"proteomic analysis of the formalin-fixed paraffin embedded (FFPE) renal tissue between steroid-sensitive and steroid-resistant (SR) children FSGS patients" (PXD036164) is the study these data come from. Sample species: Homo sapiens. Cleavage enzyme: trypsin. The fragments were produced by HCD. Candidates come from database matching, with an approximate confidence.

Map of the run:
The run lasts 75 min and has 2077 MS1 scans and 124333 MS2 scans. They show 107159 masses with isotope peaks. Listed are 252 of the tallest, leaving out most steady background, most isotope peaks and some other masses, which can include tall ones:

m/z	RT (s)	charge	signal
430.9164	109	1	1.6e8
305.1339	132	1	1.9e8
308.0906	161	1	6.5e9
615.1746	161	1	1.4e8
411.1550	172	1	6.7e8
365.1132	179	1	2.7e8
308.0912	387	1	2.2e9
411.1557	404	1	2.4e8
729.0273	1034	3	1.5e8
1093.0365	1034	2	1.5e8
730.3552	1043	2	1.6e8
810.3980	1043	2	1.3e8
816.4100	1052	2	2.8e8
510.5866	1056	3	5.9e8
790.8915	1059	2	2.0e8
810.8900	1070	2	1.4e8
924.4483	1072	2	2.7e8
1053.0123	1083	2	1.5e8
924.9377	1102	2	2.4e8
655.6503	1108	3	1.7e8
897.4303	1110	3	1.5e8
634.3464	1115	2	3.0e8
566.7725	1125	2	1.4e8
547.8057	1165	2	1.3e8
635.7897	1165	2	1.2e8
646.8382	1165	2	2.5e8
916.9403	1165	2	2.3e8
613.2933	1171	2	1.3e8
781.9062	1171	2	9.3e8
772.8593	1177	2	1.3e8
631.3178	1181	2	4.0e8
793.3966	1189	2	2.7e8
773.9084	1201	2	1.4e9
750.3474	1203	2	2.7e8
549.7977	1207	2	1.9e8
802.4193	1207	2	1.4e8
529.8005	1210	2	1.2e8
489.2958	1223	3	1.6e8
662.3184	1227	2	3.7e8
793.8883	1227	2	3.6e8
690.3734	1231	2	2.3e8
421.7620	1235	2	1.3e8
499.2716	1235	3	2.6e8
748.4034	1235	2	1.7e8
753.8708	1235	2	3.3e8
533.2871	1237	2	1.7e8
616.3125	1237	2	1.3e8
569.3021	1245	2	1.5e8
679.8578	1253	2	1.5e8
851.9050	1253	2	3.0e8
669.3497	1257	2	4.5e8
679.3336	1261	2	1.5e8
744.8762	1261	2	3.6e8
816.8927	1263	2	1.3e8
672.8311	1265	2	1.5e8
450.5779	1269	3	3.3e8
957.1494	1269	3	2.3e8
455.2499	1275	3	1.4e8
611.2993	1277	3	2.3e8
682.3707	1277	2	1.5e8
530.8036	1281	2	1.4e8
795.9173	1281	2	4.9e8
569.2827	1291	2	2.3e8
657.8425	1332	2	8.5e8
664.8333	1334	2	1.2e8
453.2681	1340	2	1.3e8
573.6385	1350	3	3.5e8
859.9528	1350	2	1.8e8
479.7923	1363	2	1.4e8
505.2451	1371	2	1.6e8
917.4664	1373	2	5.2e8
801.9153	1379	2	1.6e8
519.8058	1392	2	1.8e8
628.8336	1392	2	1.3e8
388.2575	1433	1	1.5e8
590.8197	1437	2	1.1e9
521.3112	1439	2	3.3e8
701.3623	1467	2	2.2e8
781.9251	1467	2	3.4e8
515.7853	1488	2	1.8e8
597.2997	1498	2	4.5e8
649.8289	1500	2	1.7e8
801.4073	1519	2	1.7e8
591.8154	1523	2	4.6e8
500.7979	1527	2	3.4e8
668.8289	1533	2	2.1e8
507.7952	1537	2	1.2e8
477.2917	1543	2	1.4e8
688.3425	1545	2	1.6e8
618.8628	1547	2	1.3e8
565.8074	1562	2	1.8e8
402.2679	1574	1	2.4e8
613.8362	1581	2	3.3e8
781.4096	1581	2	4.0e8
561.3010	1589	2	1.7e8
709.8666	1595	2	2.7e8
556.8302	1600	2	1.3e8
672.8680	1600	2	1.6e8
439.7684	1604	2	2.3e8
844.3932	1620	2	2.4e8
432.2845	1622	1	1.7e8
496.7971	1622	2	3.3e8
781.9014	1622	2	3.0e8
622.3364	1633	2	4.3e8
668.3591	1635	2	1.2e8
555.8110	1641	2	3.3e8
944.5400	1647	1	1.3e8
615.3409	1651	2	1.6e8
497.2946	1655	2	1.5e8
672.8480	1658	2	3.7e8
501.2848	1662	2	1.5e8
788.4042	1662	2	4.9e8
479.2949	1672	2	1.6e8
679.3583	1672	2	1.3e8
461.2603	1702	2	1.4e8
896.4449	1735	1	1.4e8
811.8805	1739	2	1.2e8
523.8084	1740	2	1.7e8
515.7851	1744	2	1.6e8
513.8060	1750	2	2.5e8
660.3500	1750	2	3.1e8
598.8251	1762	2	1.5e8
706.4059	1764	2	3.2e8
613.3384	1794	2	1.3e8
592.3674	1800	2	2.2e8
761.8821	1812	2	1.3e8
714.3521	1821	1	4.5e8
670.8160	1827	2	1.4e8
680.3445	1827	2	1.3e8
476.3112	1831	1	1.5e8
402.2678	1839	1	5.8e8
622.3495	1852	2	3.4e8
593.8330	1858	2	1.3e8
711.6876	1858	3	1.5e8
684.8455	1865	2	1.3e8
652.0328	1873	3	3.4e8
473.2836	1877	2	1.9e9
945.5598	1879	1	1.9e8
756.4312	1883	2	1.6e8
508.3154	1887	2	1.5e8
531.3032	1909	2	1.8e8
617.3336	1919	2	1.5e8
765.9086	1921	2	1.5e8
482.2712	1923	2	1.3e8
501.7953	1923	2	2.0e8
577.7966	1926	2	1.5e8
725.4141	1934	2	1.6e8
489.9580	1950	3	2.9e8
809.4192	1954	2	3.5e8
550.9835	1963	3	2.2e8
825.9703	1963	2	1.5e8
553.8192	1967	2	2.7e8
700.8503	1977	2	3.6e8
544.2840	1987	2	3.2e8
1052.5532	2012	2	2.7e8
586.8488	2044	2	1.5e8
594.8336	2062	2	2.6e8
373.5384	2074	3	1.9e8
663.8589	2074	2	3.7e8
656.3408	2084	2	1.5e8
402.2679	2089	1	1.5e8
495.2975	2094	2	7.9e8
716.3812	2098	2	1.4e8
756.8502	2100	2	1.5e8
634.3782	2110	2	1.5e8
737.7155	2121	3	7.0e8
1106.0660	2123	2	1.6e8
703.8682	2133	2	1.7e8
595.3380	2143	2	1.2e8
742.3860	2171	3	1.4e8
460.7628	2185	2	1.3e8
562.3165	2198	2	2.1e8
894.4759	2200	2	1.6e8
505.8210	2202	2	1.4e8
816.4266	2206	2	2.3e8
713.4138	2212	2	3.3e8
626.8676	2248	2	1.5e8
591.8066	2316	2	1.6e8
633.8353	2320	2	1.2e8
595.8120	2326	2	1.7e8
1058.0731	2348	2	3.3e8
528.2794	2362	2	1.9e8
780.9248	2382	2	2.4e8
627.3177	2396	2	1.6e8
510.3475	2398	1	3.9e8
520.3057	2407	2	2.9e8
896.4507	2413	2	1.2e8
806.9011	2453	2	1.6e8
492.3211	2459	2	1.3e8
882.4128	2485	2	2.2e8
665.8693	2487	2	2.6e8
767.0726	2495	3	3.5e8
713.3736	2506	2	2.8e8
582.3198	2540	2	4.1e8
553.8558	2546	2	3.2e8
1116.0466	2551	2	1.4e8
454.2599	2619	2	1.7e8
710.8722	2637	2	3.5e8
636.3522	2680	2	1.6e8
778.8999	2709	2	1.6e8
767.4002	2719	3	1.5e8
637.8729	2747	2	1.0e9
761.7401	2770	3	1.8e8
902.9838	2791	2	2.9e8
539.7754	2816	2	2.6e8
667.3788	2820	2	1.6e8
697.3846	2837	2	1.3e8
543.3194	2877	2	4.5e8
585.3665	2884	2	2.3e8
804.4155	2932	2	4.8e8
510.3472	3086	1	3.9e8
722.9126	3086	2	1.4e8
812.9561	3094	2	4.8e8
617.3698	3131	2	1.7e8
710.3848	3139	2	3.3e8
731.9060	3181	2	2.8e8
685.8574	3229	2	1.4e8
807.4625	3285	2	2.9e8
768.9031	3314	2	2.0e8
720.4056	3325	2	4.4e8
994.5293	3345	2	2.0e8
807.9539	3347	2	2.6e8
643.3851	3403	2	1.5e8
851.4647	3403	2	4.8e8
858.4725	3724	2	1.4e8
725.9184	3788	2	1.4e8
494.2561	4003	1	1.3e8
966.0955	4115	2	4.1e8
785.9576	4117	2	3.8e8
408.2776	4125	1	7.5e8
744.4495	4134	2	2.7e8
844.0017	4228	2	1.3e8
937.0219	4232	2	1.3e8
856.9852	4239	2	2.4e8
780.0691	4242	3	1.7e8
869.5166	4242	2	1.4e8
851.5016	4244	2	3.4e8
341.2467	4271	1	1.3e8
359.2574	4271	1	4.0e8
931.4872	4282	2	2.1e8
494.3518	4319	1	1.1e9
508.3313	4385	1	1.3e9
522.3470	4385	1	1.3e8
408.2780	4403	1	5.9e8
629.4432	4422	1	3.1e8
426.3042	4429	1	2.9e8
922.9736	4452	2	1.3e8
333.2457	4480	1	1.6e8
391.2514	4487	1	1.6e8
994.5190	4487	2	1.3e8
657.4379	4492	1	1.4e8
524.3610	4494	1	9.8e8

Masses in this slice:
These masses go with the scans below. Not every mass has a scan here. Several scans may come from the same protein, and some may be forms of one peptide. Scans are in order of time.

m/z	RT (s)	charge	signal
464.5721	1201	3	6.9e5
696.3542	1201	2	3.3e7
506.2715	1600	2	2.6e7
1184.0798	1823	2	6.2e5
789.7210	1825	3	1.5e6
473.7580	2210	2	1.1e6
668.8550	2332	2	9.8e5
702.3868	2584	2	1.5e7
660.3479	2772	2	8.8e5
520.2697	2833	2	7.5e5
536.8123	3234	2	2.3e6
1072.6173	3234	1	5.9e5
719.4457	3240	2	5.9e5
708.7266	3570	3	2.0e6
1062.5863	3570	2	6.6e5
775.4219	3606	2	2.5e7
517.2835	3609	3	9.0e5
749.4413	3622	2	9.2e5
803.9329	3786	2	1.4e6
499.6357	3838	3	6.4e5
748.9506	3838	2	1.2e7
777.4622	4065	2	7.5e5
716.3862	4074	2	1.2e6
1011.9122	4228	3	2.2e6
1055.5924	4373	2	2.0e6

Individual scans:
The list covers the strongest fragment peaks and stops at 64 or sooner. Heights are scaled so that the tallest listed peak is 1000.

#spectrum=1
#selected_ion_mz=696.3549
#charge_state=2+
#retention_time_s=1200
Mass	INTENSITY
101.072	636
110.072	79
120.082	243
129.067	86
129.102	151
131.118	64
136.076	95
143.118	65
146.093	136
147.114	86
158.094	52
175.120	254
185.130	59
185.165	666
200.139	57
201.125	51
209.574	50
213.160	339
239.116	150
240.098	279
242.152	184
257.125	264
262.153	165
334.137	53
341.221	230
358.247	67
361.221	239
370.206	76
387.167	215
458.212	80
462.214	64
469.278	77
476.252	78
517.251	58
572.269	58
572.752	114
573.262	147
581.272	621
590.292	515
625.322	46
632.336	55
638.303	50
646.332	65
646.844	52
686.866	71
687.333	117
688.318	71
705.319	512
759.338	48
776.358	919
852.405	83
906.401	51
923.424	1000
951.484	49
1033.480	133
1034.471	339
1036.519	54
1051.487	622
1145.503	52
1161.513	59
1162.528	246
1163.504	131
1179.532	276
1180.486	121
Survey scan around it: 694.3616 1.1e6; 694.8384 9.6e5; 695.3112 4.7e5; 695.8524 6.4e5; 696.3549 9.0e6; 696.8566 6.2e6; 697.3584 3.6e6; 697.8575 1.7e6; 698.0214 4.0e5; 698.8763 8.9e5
Matched peaks: y8 (923.424); y7 (776.358); a2 (185.165); Q immonium (101.072); y9 (1051.487); y10-H2O++ (581.272); y5 (590.292); y6 (705.319); b2 (213.160); y9-NH3 (1034.471); y10 (1179.532); internal-QQ (257.125); y1 (175.120); y10-NH3 (1162.528); F immonium (120.082); y3 (361.221); b3 (341.221); internal-LQ (242.152); y2 (262.153); y5-NH3 (573.262); y9-H2O (1033.480); y4 (476.252); b4 (469.278); y8++ (462.214); y1-NH3 (158.094); y8-NH3 (906.401); y11-NH3++ (638.303); y7-NH3 (759.338)
Candidate peptides:
  VLQQFADNDVSR (almost certain, 99%)
From: Peroxisomal multifunctional enzyme type 2 (HSD17B4, P51659)

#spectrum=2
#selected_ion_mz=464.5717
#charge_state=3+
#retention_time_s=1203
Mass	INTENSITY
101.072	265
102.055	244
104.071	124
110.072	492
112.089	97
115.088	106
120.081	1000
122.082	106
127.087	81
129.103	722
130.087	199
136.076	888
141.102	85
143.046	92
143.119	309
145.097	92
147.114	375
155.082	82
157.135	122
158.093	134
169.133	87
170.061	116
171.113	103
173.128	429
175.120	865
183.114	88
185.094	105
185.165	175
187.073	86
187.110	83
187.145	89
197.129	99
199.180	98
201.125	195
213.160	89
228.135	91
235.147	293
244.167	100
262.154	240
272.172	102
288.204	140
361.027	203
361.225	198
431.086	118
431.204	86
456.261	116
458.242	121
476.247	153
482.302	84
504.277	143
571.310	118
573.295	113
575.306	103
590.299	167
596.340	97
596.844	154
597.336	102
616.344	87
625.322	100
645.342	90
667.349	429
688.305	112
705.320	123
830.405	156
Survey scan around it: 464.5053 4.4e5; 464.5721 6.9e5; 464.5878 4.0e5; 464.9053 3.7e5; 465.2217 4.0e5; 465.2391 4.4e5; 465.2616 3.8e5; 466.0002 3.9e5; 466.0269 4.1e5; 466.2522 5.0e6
The same neutral mass as scan 1, in a different charge state and at about the same time. Shared peaks include scan 1's b2, y1, y2, y3, y4, y5 and y6.
Matched peaks: F immonium (120.081); y1 (175.120); Q immonium (101.072); y2 (262.154); y3 (361.225); a2 (185.165); y5 (590.299); y4 (476.247); y1-NH3 (158.093); y6 (705.320); y4-H2O (458.242); y6-NH3 (688.305); R-NH3 immonium (112.089); b2 (213.160); b5 (616.344)
Candidate peptides:
  VLQQFADNDVSR (almost certain, 99%)
From: Peroxisomal multifunctional enzyme type 2 (HSD17B4, P51659)

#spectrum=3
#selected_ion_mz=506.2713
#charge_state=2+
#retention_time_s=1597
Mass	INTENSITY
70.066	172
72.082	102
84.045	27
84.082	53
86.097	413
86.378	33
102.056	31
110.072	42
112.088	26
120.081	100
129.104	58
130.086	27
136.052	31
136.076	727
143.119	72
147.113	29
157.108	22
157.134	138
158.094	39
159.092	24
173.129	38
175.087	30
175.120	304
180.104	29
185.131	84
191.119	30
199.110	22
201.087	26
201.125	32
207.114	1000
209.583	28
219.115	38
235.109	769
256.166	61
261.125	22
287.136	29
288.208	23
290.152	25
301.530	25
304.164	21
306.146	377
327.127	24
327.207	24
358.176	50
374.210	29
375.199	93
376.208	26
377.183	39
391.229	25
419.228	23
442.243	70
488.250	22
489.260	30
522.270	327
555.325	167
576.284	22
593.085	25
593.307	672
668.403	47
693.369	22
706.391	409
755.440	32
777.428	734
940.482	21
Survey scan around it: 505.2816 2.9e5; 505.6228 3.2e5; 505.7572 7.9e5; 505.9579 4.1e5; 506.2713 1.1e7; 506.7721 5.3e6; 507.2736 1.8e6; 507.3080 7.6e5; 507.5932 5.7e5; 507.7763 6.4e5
Matched peaks: a2 (207.114); b2 (235.109); y7 (777.428); Y immonium (136.076); y5 (593.307); L/I immonium (86.097); y6 (706.391); b3 (306.146); y4 (522.270); y1 (175.120); internal-AL-CO (157.134); F immonium (120.081); y3 (375.199); internal-AL (185.131); internal-ALA (256.166); y3-NH3 (358.176); y1-NH3 (158.094); internal-AF (219.115); E immonium (102.056); internal-AF-CO (191.119); y2-NH3 (287.136); E-H2O immonium (84.045); internal-AE (201.087); R-NH3 immonium (112.088); internal-AFA (290.152); b4 (419.228); y1-H2O (157.108); y5-NH3 (576.284); y2 (304.164)
Candidate peptides:
  AYALAFAER (almost certain, 99%)
From: Peroxisomal multifunctional enzyme type 2 (HSD17B4, P51659)

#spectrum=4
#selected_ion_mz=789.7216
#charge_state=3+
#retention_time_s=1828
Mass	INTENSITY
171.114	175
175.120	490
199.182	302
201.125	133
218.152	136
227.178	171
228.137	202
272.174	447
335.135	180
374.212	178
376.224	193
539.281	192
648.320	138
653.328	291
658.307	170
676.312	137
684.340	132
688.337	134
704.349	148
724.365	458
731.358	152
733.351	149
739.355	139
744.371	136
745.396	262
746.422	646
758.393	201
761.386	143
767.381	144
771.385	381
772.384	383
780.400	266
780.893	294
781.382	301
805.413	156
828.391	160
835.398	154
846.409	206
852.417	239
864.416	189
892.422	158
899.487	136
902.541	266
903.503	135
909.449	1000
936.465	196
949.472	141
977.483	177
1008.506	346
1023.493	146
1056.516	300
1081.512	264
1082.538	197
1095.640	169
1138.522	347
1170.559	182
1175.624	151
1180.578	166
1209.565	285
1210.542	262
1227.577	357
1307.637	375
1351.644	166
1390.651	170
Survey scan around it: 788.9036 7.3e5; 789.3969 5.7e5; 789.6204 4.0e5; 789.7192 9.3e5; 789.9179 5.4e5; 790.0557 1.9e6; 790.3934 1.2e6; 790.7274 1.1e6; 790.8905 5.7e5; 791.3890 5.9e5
Matched peaks: y9 (909.449); y7 (724.365); y12 (1227.577); a2 (199.182); y10 (1056.516); y6 (653.328); y12-H2O (1209.565); y12-NH3 (1210.542); y8 (852.417); b9-H2O (846.409); y4 (376.224); y5 (539.281); b9 (864.416); y11 (1170.559); internal-YGN (335.135); b3 (374.212); b10 (977.483); b2 (227.178); y13 (1390.651); y9-NH3 (892.422); y8-NH3 (835.398); y2 (218.152); y2-NH3 (201.125)
Candidate peptides:
  IIM(ox)TSSASGIYGNFGQANYSAAK (almost certain, 99%)
From: Peroxisomal multifunctional enzyme type 2 (HSD17B4, P51659)

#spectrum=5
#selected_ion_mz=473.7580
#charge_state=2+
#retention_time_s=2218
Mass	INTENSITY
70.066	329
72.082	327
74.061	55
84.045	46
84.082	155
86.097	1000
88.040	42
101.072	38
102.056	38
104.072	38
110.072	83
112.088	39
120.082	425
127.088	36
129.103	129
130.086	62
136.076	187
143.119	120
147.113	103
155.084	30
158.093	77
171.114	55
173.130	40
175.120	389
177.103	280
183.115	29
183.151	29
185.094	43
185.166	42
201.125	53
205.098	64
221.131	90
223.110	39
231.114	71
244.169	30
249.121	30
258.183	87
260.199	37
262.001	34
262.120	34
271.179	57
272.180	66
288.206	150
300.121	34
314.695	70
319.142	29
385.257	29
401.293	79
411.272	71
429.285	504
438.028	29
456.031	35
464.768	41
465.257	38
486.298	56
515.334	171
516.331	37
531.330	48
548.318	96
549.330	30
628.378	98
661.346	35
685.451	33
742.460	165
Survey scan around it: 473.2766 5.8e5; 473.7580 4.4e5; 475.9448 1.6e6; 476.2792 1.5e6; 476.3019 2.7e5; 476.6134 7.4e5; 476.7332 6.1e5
Matched peaks: L/I immonium (86.097); y1 (175.120); P immonium (70.066); V immonium (72.082); Y immonium (136.076); y4 (548.318); y1-NH3 (158.093); b2 (185.094); D immonium (88.040); R-NH3 immonium (112.088); b3 (300.121); y3 (385.257)
Candidate peptides:
  (fo)-VGDVYIPR (about even, 40%)
From: Serine/arginine-rich splicing factor 2 (SRSF2, Q01130) (or a close relative), if the peptide is right

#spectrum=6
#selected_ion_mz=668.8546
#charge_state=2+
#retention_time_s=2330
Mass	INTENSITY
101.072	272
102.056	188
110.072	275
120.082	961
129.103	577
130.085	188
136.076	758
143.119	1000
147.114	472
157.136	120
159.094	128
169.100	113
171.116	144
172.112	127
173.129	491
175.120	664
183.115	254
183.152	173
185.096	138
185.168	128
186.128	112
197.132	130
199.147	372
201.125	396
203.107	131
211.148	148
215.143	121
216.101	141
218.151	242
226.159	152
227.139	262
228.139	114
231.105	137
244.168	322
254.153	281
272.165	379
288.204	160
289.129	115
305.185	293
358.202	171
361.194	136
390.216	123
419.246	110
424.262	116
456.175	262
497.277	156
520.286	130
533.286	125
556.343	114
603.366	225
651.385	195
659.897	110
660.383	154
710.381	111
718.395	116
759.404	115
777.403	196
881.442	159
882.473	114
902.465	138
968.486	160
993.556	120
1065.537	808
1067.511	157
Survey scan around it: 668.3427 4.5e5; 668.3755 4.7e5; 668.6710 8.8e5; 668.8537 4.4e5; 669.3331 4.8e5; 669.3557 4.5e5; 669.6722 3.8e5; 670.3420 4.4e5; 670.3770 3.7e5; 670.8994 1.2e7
Matched peaks: a1 (143.119); F immonium (120.082); y9 (1065.537); Y immonium (136.076); y1 (175.120); b2 (272.165); a2 (244.168); b2-H2O (254.153); y5 (603.366); y8 (968.486); y7 (881.442); b1 (171.116); y9++ (533.286); y6 (718.395); y3 (419.246)
Candidate peptides:
  (cam)-LTPSYDLAPFR (highly likely, 85%)
From: Peroxisomal sarcosine oxidase (PIPOX, Q9P0Z9)

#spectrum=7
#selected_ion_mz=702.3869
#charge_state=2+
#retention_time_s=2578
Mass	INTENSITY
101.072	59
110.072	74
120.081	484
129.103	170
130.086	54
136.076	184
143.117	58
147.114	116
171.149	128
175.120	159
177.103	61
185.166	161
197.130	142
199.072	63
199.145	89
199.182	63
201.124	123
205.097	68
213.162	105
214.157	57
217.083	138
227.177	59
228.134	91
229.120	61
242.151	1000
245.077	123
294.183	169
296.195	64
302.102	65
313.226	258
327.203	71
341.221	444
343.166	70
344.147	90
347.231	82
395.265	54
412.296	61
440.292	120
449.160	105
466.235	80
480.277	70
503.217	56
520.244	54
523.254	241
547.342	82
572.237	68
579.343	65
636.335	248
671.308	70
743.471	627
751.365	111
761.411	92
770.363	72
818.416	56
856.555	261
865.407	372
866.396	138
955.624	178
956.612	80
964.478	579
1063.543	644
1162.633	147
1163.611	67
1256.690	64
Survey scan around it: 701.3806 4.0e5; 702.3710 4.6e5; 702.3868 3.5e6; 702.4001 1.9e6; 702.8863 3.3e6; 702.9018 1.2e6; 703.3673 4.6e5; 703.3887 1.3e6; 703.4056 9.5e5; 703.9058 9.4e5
Matched peaks: b3 (242.151); y10 (1063.543); y9 (964.478); F immonium (120.081); b4 (341.221); y8 (865.407); a4 (313.226); y6 (636.335); y5 (523.254); y1-H2O (129.103); y2 (294.183); internal-LV-CO (185.166); y11 (1162.633); internal-VV-CO (171.149); internal-DL-CO (201.124); b5 (440.292); y1 (147.114); y7 (751.365); internal-LV (213.162); internal-LGG (228.134); internal-VV (199.145); y4 (466.235); internal-DL (229.120); a5 (412.296); a2 (101.072); a3 (214.157); y1-NH3 (130.086)
Candidate peptides:
  GALVVVNDLGGDFK (almost certain, 99%)
From: Peroxisomal multifunctional enzyme type 2 (HSD17B4, P51659)

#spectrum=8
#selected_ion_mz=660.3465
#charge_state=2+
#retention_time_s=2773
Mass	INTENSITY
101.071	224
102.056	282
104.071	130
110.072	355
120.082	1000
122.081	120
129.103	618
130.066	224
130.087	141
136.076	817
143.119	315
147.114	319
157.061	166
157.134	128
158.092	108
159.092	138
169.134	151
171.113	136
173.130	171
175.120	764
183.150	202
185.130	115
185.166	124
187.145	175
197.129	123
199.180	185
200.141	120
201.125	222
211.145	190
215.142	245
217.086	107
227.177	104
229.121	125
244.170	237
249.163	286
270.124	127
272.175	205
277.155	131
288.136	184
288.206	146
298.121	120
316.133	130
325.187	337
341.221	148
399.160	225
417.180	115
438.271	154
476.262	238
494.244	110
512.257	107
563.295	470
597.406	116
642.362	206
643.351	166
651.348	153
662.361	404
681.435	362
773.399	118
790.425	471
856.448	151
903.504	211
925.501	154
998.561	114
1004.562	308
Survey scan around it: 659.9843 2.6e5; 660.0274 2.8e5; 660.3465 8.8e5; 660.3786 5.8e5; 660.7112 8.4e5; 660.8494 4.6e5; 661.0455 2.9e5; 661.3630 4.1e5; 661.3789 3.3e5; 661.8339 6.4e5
Matched peaks: F immonium (120.082); y1 (175.120); y7 (790.425); y5 (563.295); y6 (662.361); y9 (1004.562); a1 (102.056); y4 (476.262); b3-H2O (399.160); Q immonium (101.071); y8 (903.504); a2 (288.136); prec-H2O++ (651.348); internal-LQV (341.221); W immonium (159.092); b2 (316.133); b2-H2O (298.121); y7-NH3 (773.399); b3 (417.180); y1-NH3 (158.092); b4-H2O (512.257)
Candidate peptides:
  EWTLQVSPFGR (almost certain, 99%)
From: Protein FAM185A (FAM185A, Q8N0U4)

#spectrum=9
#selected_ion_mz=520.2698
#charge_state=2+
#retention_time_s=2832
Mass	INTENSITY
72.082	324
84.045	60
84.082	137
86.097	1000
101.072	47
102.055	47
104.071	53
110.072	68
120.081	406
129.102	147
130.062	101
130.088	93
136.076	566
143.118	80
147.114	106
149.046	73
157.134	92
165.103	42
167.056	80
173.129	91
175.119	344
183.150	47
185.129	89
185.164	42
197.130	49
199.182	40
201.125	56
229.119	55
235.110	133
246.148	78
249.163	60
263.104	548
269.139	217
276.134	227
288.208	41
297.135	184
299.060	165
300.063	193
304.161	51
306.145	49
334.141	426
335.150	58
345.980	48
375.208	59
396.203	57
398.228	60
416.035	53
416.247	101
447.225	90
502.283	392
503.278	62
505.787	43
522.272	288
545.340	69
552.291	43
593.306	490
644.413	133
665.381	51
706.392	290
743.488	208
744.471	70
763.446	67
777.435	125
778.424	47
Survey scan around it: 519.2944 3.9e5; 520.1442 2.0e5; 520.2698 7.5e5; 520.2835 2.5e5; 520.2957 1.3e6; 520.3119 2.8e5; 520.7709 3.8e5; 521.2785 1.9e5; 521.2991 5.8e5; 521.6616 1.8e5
Compared with scan 3, the neutral mass is about 28.00 Da heavier. Shared peaks include that scan's y1, y2, y4, y5, y6 and y7. Moved by the same mass: that scan's b2 to 263.104, b3 to 334.141, b4 to 447.225.
Matched peaks: L/I immonium (86.097); Y immonium (136.076); b2 (263.104); y5 (593.306); b3 (334.141); F immonium (120.081); y1 (175.119); y6 (706.392); y4 (522.272); a2 (235.110); y7 (777.435); internal-AL-CO (157.134); b4 (447.225); internal-AL (185.129); E-H2O immonium (84.045); y2 (304.161); a3 (306.145); E immonium (102.055)
Candidate peptides:
  (fo)-AYALAFAER (highly likely, 85%)
From: Peroxisomal multifunctional enzyme type 2 (HSD17B4, P51659)

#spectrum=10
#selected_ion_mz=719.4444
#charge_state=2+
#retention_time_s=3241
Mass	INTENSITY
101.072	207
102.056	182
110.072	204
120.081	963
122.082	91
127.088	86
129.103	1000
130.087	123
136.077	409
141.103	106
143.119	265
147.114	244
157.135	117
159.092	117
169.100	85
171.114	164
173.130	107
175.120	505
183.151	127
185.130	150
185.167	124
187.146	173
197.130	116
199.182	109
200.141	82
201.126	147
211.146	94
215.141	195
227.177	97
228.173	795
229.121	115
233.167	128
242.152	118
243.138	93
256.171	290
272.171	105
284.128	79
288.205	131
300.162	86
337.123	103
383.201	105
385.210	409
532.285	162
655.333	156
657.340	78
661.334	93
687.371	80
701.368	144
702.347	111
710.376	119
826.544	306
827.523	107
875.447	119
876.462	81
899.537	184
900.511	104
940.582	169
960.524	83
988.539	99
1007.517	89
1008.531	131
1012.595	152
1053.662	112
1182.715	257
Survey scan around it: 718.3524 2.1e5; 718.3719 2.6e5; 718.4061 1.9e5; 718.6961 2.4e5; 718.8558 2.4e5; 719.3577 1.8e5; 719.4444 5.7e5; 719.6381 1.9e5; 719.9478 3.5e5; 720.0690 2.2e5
Matched peaks: a1 (129.103); a2 (228.173); b3 (385.210); y8 (826.544); y11 (1182.715); y1 (147.114); E immonium (102.056); y9 (940.582); y1-NH3 (130.087); y10 (1053.662)
Candidate peptides:
  (cam)-VVEINPGLLVTVK (about even, 40%)
From: Peroxisomal sarcosine oxidase (PIPOX, Q9P0Z9), if the peptide is right

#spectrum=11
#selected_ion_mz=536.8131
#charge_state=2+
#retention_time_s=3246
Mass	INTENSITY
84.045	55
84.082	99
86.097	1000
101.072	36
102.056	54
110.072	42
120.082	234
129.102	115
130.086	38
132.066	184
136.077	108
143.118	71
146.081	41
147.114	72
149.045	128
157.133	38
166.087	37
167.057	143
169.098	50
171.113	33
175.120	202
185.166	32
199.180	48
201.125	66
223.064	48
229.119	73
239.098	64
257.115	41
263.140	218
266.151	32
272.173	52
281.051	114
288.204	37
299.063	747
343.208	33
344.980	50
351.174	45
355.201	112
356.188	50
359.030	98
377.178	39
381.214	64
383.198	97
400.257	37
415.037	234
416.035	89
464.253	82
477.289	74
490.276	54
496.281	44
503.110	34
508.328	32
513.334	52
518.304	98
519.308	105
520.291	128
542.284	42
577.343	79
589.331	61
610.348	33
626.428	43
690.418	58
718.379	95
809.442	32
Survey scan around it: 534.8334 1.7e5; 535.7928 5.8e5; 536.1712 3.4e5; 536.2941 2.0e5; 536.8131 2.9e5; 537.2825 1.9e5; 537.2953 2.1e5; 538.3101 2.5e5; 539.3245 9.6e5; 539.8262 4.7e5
Matched peaks: L/I immonium (86.097); y1-H2O (129.102); a4 (355.201); K-NH3 immonium (84.082); b4 (383.198); y4 (464.253); y5 (577.343); y1 (147.114); y6 (690.418); a1 (84.045); y3 (351.174); b5 (496.281); y6-CH4SO (626.428); y1-NH3 (130.086); y4-CH4SO (400.257); Q immonium (101.072)
Candidate peptides:
  (pyro)-QTGLLLLGM(ox)K (almost certain, 99%)
From: Peroxisomal sarcosine oxidase (PIPOX, Q9P0Z9)

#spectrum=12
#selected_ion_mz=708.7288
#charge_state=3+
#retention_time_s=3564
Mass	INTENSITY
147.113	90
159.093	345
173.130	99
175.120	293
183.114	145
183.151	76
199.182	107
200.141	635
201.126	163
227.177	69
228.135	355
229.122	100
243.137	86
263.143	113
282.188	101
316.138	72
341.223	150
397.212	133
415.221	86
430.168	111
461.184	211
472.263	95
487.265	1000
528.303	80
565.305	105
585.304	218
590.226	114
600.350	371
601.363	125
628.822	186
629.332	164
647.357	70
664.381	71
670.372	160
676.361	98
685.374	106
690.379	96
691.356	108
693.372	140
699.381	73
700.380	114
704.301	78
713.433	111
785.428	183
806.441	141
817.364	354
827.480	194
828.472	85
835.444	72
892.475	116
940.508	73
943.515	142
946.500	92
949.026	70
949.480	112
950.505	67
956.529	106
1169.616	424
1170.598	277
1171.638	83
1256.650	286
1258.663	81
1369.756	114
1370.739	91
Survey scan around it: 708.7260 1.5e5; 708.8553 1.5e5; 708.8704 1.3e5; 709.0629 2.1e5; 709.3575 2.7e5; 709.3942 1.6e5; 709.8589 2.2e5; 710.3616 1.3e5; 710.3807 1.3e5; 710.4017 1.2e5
Matched peaks: a2 (200.141); y9 (1169.616); b2 (228.135); y1 (175.120); y10 (1256.650); y9++ (585.304); y10++ (628.822); y13++ (785.428); b3 (341.223); y7 (943.515); y6 (806.441); y5 (693.372); y15++ (892.475); y11 (1369.756); y11++ (685.374); y4 (565.305); y11-H2O++ (676.361); y7++ (472.263); internal-IDVS (415.221); y16-NH3++ (940.508); y16++ (949.026)
Candidate peptides:
  NLIDVSLLSPEHLQYLNR (almost certain, 99%)
From: Xaa-Pro aminopeptidase 2 (XPNPEP2, O43895)

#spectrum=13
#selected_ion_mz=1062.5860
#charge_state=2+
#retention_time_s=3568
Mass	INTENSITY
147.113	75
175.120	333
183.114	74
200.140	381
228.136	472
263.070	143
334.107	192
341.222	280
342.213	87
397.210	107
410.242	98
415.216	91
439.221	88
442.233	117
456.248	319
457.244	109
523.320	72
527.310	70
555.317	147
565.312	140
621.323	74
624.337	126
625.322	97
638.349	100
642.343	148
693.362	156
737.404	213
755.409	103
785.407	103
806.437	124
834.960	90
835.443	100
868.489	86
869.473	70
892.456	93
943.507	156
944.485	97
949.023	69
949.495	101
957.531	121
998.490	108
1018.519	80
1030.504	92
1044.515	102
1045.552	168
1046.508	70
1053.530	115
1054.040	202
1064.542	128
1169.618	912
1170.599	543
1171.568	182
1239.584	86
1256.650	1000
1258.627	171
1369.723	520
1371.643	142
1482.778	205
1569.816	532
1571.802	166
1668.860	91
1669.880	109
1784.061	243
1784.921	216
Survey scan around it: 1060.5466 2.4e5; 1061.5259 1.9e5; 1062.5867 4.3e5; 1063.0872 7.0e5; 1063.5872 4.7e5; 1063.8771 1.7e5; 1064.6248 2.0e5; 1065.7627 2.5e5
Same neutral mass as scan 12, in a different charge state and at about the same time. The peaks in common include scan 12's y4, y5, y6, y7, y9, y10, y15++ and y16++.
Matched peaks: y10 (1256.650); y9 (1169.618); y13 (1569.816); y11 (1369.723); b2 (228.136); a2 (200.140); y1 (175.120); b4 (456.248); b3 (341.222); y12 (1482.778); y5 (693.362); y7 (943.507); b6 (642.343); b5 (555.317); y4 (565.312); b6-H2O (624.337); y6 (806.437); y13++ (785.407); b6-NH3 (625.322); y15++ (892.456); y14++ (834.960); b4-NH3 (439.221); y16++ (949.023)
Candidate peptides:
  NLIDVSLLSPEHLQYLNR (almost certain, 99%)
From: Xaa-Pro aminopeptidase 2 (XPNPEP2, O43895)

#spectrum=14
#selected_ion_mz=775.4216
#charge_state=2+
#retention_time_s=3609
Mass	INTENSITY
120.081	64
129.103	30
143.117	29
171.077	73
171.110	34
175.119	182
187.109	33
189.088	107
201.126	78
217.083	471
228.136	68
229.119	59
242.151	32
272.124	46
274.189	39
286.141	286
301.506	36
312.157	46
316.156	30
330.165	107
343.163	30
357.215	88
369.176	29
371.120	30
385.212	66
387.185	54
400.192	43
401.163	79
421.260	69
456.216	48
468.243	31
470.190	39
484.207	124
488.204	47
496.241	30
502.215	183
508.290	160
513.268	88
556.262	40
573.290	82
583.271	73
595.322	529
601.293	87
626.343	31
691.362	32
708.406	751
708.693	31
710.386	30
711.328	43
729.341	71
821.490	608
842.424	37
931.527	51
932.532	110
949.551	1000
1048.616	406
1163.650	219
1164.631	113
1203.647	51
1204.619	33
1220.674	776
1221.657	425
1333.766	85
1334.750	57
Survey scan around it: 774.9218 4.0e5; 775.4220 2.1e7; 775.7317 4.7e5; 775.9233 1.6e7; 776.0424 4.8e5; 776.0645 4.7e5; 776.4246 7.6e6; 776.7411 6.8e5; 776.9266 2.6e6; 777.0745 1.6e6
Matched peaks: y8 (949.551); y11 (1220.674); y6 (708.406); y7 (821.490); y5 (595.322); b2 (217.083); y9 (1048.616); internal-DIG (286.141); y10 (1163.650); b5 (502.215); y1 (175.119); y4 (508.290); b5-H2O (484.207); y8-NH3 (932.532); b3 (330.165); a2 (189.088); b6 (601.293); y12 (1333.766); a6 (573.290); internal-LS (201.126); b6-H2O (583.271); b7 (729.341); y3 (421.260); internal-VQ (228.136); internal-IGDV (385.212); F immonium (120.081); internal-DI (229.119); b4 (387.185); y8-H2O (931.527); y11-NH3 (1203.647); b3-H2O (312.157); internal-GDV (272.124); b7-H2O (711.328); y2 (274.189); b8 (842.424); internal-QI (242.151); internal-DVQ (343.163); b4-H2O (369.176)
Candidate peptides:
  TDIGDVQILSSFVR (almost certain, 99%)
From: Peroxisomal sarcosine oxidase (PIPOX, Q9P0Z9)

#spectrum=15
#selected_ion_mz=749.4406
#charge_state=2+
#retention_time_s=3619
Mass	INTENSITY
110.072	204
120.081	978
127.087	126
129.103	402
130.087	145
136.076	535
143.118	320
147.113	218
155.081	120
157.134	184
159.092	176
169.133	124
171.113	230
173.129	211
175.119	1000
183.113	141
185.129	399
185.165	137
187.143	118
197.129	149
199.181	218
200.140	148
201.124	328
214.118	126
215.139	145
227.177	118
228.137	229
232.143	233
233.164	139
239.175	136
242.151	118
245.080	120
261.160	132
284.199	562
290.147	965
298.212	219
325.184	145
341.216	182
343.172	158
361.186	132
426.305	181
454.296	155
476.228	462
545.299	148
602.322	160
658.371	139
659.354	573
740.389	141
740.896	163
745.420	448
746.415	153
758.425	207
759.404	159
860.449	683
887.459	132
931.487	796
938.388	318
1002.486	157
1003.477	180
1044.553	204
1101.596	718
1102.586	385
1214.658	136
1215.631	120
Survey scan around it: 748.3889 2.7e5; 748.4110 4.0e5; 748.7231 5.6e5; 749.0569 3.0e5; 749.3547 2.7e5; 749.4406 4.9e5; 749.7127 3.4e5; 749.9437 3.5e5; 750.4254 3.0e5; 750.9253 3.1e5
Matched peaks: y1 (175.119); y9 (931.487); y11 (1101.596); y8 (860.449); b3 (284.199); y7 (745.420); a2 (143.118); y2 (232.143); b2 (171.113); internal-LAI (298.212); y10 (1044.553); internal-GLLG (341.216); a5 (426.305); y3-H2O (343.172); b5 (454.296); y5 (545.299); y12 (1214.658); y3 (361.186); internal-GLA (242.151)
Candidate peptides:
  LGLLGLAN(deam)SLAIEGR (almost certain, 99%)
From: Peroxisomal multifunctional enzyme type 2 (HSD17B4, P51659)

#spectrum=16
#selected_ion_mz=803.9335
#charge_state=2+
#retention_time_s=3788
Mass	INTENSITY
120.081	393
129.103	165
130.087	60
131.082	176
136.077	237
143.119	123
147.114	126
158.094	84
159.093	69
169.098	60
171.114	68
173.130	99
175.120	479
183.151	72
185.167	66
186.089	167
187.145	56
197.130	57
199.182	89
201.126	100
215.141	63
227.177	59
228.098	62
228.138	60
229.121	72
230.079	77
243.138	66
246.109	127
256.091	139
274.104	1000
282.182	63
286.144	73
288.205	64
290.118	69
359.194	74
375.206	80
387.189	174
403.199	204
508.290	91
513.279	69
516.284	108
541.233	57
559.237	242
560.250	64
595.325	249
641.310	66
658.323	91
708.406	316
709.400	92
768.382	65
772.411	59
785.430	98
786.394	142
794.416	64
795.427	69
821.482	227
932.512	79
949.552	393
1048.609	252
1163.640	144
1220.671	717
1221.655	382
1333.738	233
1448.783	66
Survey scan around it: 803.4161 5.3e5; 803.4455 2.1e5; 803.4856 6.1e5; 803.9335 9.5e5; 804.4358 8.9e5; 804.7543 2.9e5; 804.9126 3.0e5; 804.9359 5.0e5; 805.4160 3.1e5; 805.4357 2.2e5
Compared with scan 14, this peptide measures about 57.02 Da heavier. The peaks in common include scan 14's y5, y6, y7, y8, y9, y10, y11 and y12. Moved by the same mass: that scan's b2 to 274.104, b3 to 387.189, b5 to 559.237.
Matched peaks: b2 (274.104); y11 (1220.671); y1 (175.120); F immonium (120.081); y8 (949.552); y6 (708.406); y9 (1048.609); y5 (595.325); b5 (559.237); y12 (1333.738); y7 (821.482); a1 (131.082); b3 (387.189); y10 (1163.640); b2-H2O (256.091); a2 (246.109); internal-IG-CO (143.119); internal-LS (201.126); internal-LS-CO (173.130); y4 (508.290); internal-IL-CO (199.182); y1-NH3 (158.094); y8-NH3 (932.512); a3 (359.194); internal-DI (229.121); prec-NH3++ (795.427); internal-IG (171.114); y13 (1448.783); internal-IL (227.177); b5-H2O (541.233)
Candidate peptides:
  (cam)-TDIGDVQILSSFVR (more likely than not, 80%)
  TD(cam)IGDVQILSSFVR (less likely, 5%)
The site of the modification is ambiguous.
From: Peroxisomal sarcosine oxidase (PIPOX, Q9P0Z9)

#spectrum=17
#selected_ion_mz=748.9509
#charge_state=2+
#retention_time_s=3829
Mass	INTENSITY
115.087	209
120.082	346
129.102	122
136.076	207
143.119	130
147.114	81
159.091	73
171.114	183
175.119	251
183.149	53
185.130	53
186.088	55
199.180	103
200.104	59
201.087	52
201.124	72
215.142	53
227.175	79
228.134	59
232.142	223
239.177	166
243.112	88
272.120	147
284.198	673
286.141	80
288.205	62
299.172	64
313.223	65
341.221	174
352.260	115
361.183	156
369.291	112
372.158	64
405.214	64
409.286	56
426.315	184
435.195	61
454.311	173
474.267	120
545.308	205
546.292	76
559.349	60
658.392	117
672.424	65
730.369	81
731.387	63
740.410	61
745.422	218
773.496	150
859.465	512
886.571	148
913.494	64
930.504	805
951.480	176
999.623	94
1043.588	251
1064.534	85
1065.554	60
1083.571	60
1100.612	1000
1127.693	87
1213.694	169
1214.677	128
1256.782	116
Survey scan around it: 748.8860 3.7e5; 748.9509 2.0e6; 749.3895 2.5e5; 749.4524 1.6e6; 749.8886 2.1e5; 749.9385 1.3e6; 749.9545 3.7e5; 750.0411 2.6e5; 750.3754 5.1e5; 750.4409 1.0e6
Compared with scan 15, this peptide measures about 0.98 Da lighter. Recurring here: scan 15's b2, b3, y1, y2, y3, y5 and y7. Shifted by that mass: that scan's y8 to 859.465, y9 to 930.504, y10 to 1043.588, y11 to 1100.612, y12 to 1213.694.
Matched peaks: y11 (1100.612); y9 (930.504); b3 (284.198); y8 (859.465); y10 (1043.588); y1 (175.119); y2 (232.142); y7 (745.422); y5 (545.308); b2 (171.114); internal-GLLG (341.221); y12 (1213.694); y3 (361.183); a2 (143.119); y4 (474.267); y6 (658.392); internal-LL-CO (199.180); internal-LL (227.175); internal-SL (201.124); internal-LAN (299.172); y11-NH3 (1083.571); internal-AN (186.088); internal-LA (185.130)
Candidate peptides:
  LGLLGLANSLAIEGR (almost certain, 99%)
From: Peroxisomal multifunctional enzyme type 2 (HSD17B4, P51659)

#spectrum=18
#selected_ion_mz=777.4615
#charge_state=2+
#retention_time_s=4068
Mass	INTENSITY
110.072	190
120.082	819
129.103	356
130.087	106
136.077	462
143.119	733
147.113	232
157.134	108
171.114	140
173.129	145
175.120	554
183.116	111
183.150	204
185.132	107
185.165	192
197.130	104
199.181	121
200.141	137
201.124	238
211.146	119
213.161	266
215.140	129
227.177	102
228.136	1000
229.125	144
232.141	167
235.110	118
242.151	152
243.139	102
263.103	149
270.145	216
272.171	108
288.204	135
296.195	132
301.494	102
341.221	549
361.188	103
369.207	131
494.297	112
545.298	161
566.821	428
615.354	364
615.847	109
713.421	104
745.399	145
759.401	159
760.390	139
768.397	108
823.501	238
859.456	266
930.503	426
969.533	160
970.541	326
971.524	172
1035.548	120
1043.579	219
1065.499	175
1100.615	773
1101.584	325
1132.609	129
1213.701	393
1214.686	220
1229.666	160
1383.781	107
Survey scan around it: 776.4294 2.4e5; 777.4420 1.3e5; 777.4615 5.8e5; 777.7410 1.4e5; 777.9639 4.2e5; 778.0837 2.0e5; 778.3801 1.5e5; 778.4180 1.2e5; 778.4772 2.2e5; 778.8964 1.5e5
Against scan 17, the neutral mass is about 57.02 Da heavier. The peaks in common include that scan's y2, y3, y5, y8, y9, y10, y11 and y12. Shifted by that mass: that scan's b2 to 228.136, b3 to 341.221.
Matched peaks: b2 (228.136); y11 (1100.615); a1 (143.119); y1 (175.120); b3 (341.221); y9 (930.503); y12 (1213.701); y8 (859.456); y10 (1043.579); y2 (232.141); y5 (545.298); internal-GLA (242.151); b1 (171.114); a2 (200.141); y14 (1383.781); y3 (361.188)
Candidate peptides:
  (cam)-LGLLGLANSLAIEGR (highly likely, 85%)
From: Peroxisomal multifunctional enzyme type 2 (HSD17B4, P51659)

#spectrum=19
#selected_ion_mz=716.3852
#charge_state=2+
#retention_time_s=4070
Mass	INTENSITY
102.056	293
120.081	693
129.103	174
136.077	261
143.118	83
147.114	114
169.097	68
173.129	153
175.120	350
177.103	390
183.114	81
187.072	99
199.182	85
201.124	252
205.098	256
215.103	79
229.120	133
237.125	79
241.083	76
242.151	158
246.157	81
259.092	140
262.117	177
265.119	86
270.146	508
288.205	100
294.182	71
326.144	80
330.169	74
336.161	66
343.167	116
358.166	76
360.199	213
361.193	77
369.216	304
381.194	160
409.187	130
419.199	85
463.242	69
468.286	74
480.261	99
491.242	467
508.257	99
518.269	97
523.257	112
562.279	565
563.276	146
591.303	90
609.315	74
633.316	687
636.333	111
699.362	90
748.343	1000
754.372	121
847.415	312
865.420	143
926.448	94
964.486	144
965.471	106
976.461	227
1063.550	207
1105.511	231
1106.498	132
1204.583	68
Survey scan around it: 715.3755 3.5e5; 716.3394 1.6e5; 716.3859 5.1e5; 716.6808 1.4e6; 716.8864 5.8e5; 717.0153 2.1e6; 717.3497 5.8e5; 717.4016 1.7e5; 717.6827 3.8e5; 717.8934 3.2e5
Compared with scan 7, this peptide measures about 28.00 Da heavier. The peaks in common include scan 7's y1, y2, y5, y6, y8, y9 and y10. Shifted by that mass: scan 7's b3 to 270.146, b4 to 369.216, b5 to 468.286.
Matched peaks: F immonium (120.081); b3 (270.146); y8-H2O (847.415); b4 (369.216); y10 (1063.550); y1-H2O (129.103); a3 (242.151); y9 (964.486); y8 (865.420); y1 (147.114); y5 (523.257); y6 (636.333); b5 (468.286); y2 (294.182)
Candidate peptides:
  (fo)-GALVVVNDLGGDFK (more likely than not, 80%)
From: Peroxisomal multifunctional enzyme type 2 (HSD17B4, P51659), if the peptide is right

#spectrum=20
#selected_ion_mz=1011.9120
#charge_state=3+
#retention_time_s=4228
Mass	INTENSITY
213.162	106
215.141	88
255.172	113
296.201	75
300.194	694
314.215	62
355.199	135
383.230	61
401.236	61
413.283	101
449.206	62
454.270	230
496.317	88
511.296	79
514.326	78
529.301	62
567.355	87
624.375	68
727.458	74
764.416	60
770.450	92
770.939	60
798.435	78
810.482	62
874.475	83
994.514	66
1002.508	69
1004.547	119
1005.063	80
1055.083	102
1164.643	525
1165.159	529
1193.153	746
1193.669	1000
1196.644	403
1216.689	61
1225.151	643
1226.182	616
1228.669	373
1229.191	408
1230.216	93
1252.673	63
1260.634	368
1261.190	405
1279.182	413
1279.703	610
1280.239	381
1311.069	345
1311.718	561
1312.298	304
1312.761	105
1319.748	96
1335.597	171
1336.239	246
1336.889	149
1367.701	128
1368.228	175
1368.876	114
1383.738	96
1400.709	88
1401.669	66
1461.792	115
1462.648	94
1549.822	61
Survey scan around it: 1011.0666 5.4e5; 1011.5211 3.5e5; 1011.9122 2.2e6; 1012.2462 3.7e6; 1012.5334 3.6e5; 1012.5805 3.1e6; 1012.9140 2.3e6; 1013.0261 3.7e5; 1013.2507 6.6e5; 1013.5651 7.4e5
Matched peaks: b22-H2O++ (1193.669); b3 (300.194); y21++ (1225.151); y20++ (1196.644); y18++ (1055.083); b4 (413.283); y13++ (770.450); b5-H2O (496.317); b6-H2O (567.355); y7 (874.475); b5 (514.326); y6 (727.458); b7-H2O (624.375); y7-CH4SO (810.482)
Candidate peptides:
  SLVITAGPWTNQLLRPLGIEM(ox)PLQTLR (highly likely, 90%)
From: Peroxisomal sarcosine oxidase (PIPOX, Q9P0Z9)

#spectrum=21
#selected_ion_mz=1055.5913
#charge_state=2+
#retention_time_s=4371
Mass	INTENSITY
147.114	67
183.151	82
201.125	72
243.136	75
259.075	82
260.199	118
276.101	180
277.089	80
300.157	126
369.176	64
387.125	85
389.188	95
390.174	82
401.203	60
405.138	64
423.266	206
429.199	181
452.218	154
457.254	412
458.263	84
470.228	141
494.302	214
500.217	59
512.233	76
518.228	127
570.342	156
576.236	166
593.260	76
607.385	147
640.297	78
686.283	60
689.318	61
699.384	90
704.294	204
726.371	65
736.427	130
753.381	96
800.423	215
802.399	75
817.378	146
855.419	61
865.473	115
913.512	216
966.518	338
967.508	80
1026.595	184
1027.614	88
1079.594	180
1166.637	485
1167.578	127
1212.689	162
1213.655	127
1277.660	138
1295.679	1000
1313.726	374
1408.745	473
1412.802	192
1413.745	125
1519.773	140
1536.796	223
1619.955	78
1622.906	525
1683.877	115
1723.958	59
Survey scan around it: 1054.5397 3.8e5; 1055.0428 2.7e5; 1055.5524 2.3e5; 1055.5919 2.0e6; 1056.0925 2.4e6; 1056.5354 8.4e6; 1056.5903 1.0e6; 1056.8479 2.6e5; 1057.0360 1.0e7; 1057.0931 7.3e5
Matched peaks: y15 (1622.906); y5 (457.254); y12 (1313.726); y9 (913.512); y8 (800.423); y13 (1412.802); y10 (1026.595); y11 (1212.689); y6 (570.342); b5-H2O (470.228); y7 (699.384); a2 (201.125); b4-H2O (369.176); y16 (1723.958)
Candidate peptides:
  EVGTTPIVTWLLTEIPAGGR (almost certain, 99%)
From: Xaa-Pro aminopeptidase 2 (XPNPEP2, O43895)
Another precursor seems to contribute: ADLEM(ox)QIESLTEELAYLK [z=2] - y1 (147.114); y2 (260.199); b3 (300.157); b4 (429.199); y4 (494.302); b5 (576.236); y5 (607.385); b6 (704.294); y6 (736.427); b7 (817.378); y7 (865.473); y8 (966.518); y10 (1166.637); y11 (1295.679)

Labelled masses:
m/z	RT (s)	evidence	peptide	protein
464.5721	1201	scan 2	VLQQFADNDVSR	HSD17B4
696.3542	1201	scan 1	VLQQFADNDVSR	HSD17B4
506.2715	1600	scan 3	AYALAFAER	HSD17B4
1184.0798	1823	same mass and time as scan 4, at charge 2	IIM(ox)TSSASGIYGNFGQANYSAAK	HSD17B4
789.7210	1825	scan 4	IIM(ox)TSSASGIYGNFGQANYSAAK	HSD17B4
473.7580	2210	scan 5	(fo)-VGDVYIPR (only a guess)	SRSF2 (or a close relative), if the peptide is right
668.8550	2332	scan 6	(cam)-LTPSYDLAPFR	PIPOX
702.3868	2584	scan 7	GALVVVNDLGGDFK	HSD17B4
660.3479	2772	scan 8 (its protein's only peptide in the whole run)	EWTLQVSPFGR	FAM185A (rests on one peptide)
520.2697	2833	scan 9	(fo)-AYALAFAER	HSD17B4
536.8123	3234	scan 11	(pyro)-QTGLLLLGM(ox)K	PIPOX
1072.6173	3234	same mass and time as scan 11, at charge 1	(pyro)-QTGLLLLGM(ox)K	PIPOX
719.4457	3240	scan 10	(cam)-VVEINPGLLVTVK (only a guess)	PIPOX, if the peptide is right
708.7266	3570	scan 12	NLIDVSLLSPEHLQYLNR	XPNPEP2
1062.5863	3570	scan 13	NLIDVSLLSPEHLQYLNR	XPNPEP2
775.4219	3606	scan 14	TDIGDVQILSSFVR	PIPOX
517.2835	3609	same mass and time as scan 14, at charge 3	TDIGDVQILSSFVR	PIPOX
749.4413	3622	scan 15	LGLLGLAN(deam)SLAIEGR	HSD17B4
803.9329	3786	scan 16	(cam)-TDIGDVQILSSFVR (site uncertain)	PIPOX
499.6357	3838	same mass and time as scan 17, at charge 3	LGLLGLANSLAIEGR	HSD17B4
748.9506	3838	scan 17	LGLLGLANSLAIEGR	HSD17B4
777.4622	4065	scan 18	(cam)-LGLLGLANSLAIEGR	HSD17B4
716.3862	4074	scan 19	(fo)-GALVVVNDLGGDFK (uncertain)	HSD17B4, if the peptide is right
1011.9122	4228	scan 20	SLVITAGPWTNQLLRPLGIEM(ox)PLQTLR	PIPOX
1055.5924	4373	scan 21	EVGTTPIVTWLLTEIPAGGR	XPNPEP2

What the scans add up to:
- Scans 1, 2, 3, 4, 7, 9, 15, 17 and 18: 5 peptides of Peroxisomal multifunctional enzyme type 2 (HSD17B4, P51659). These scans cover residues 24-46, 146-183 and 544-555 of its 736 residues. Scan 19 may belong here too.
- Scans 6, 11, 14, 16 and 20: 4 peptides of Peroxisomal sarcosine oxidase (PIPOX, Q9P0Z9). These scans cover residues 89-98, 197-223, 290-303 and 368-378 of its 390 residues. Scan 10 may belong here too.
- Scans 12, 13 and 21: 2 peptides of Xaa-Pro aminopeptidase 2 (XPNPEP2, O43895). These scans cover residues 134-153 and 599-616 of its 674 residues.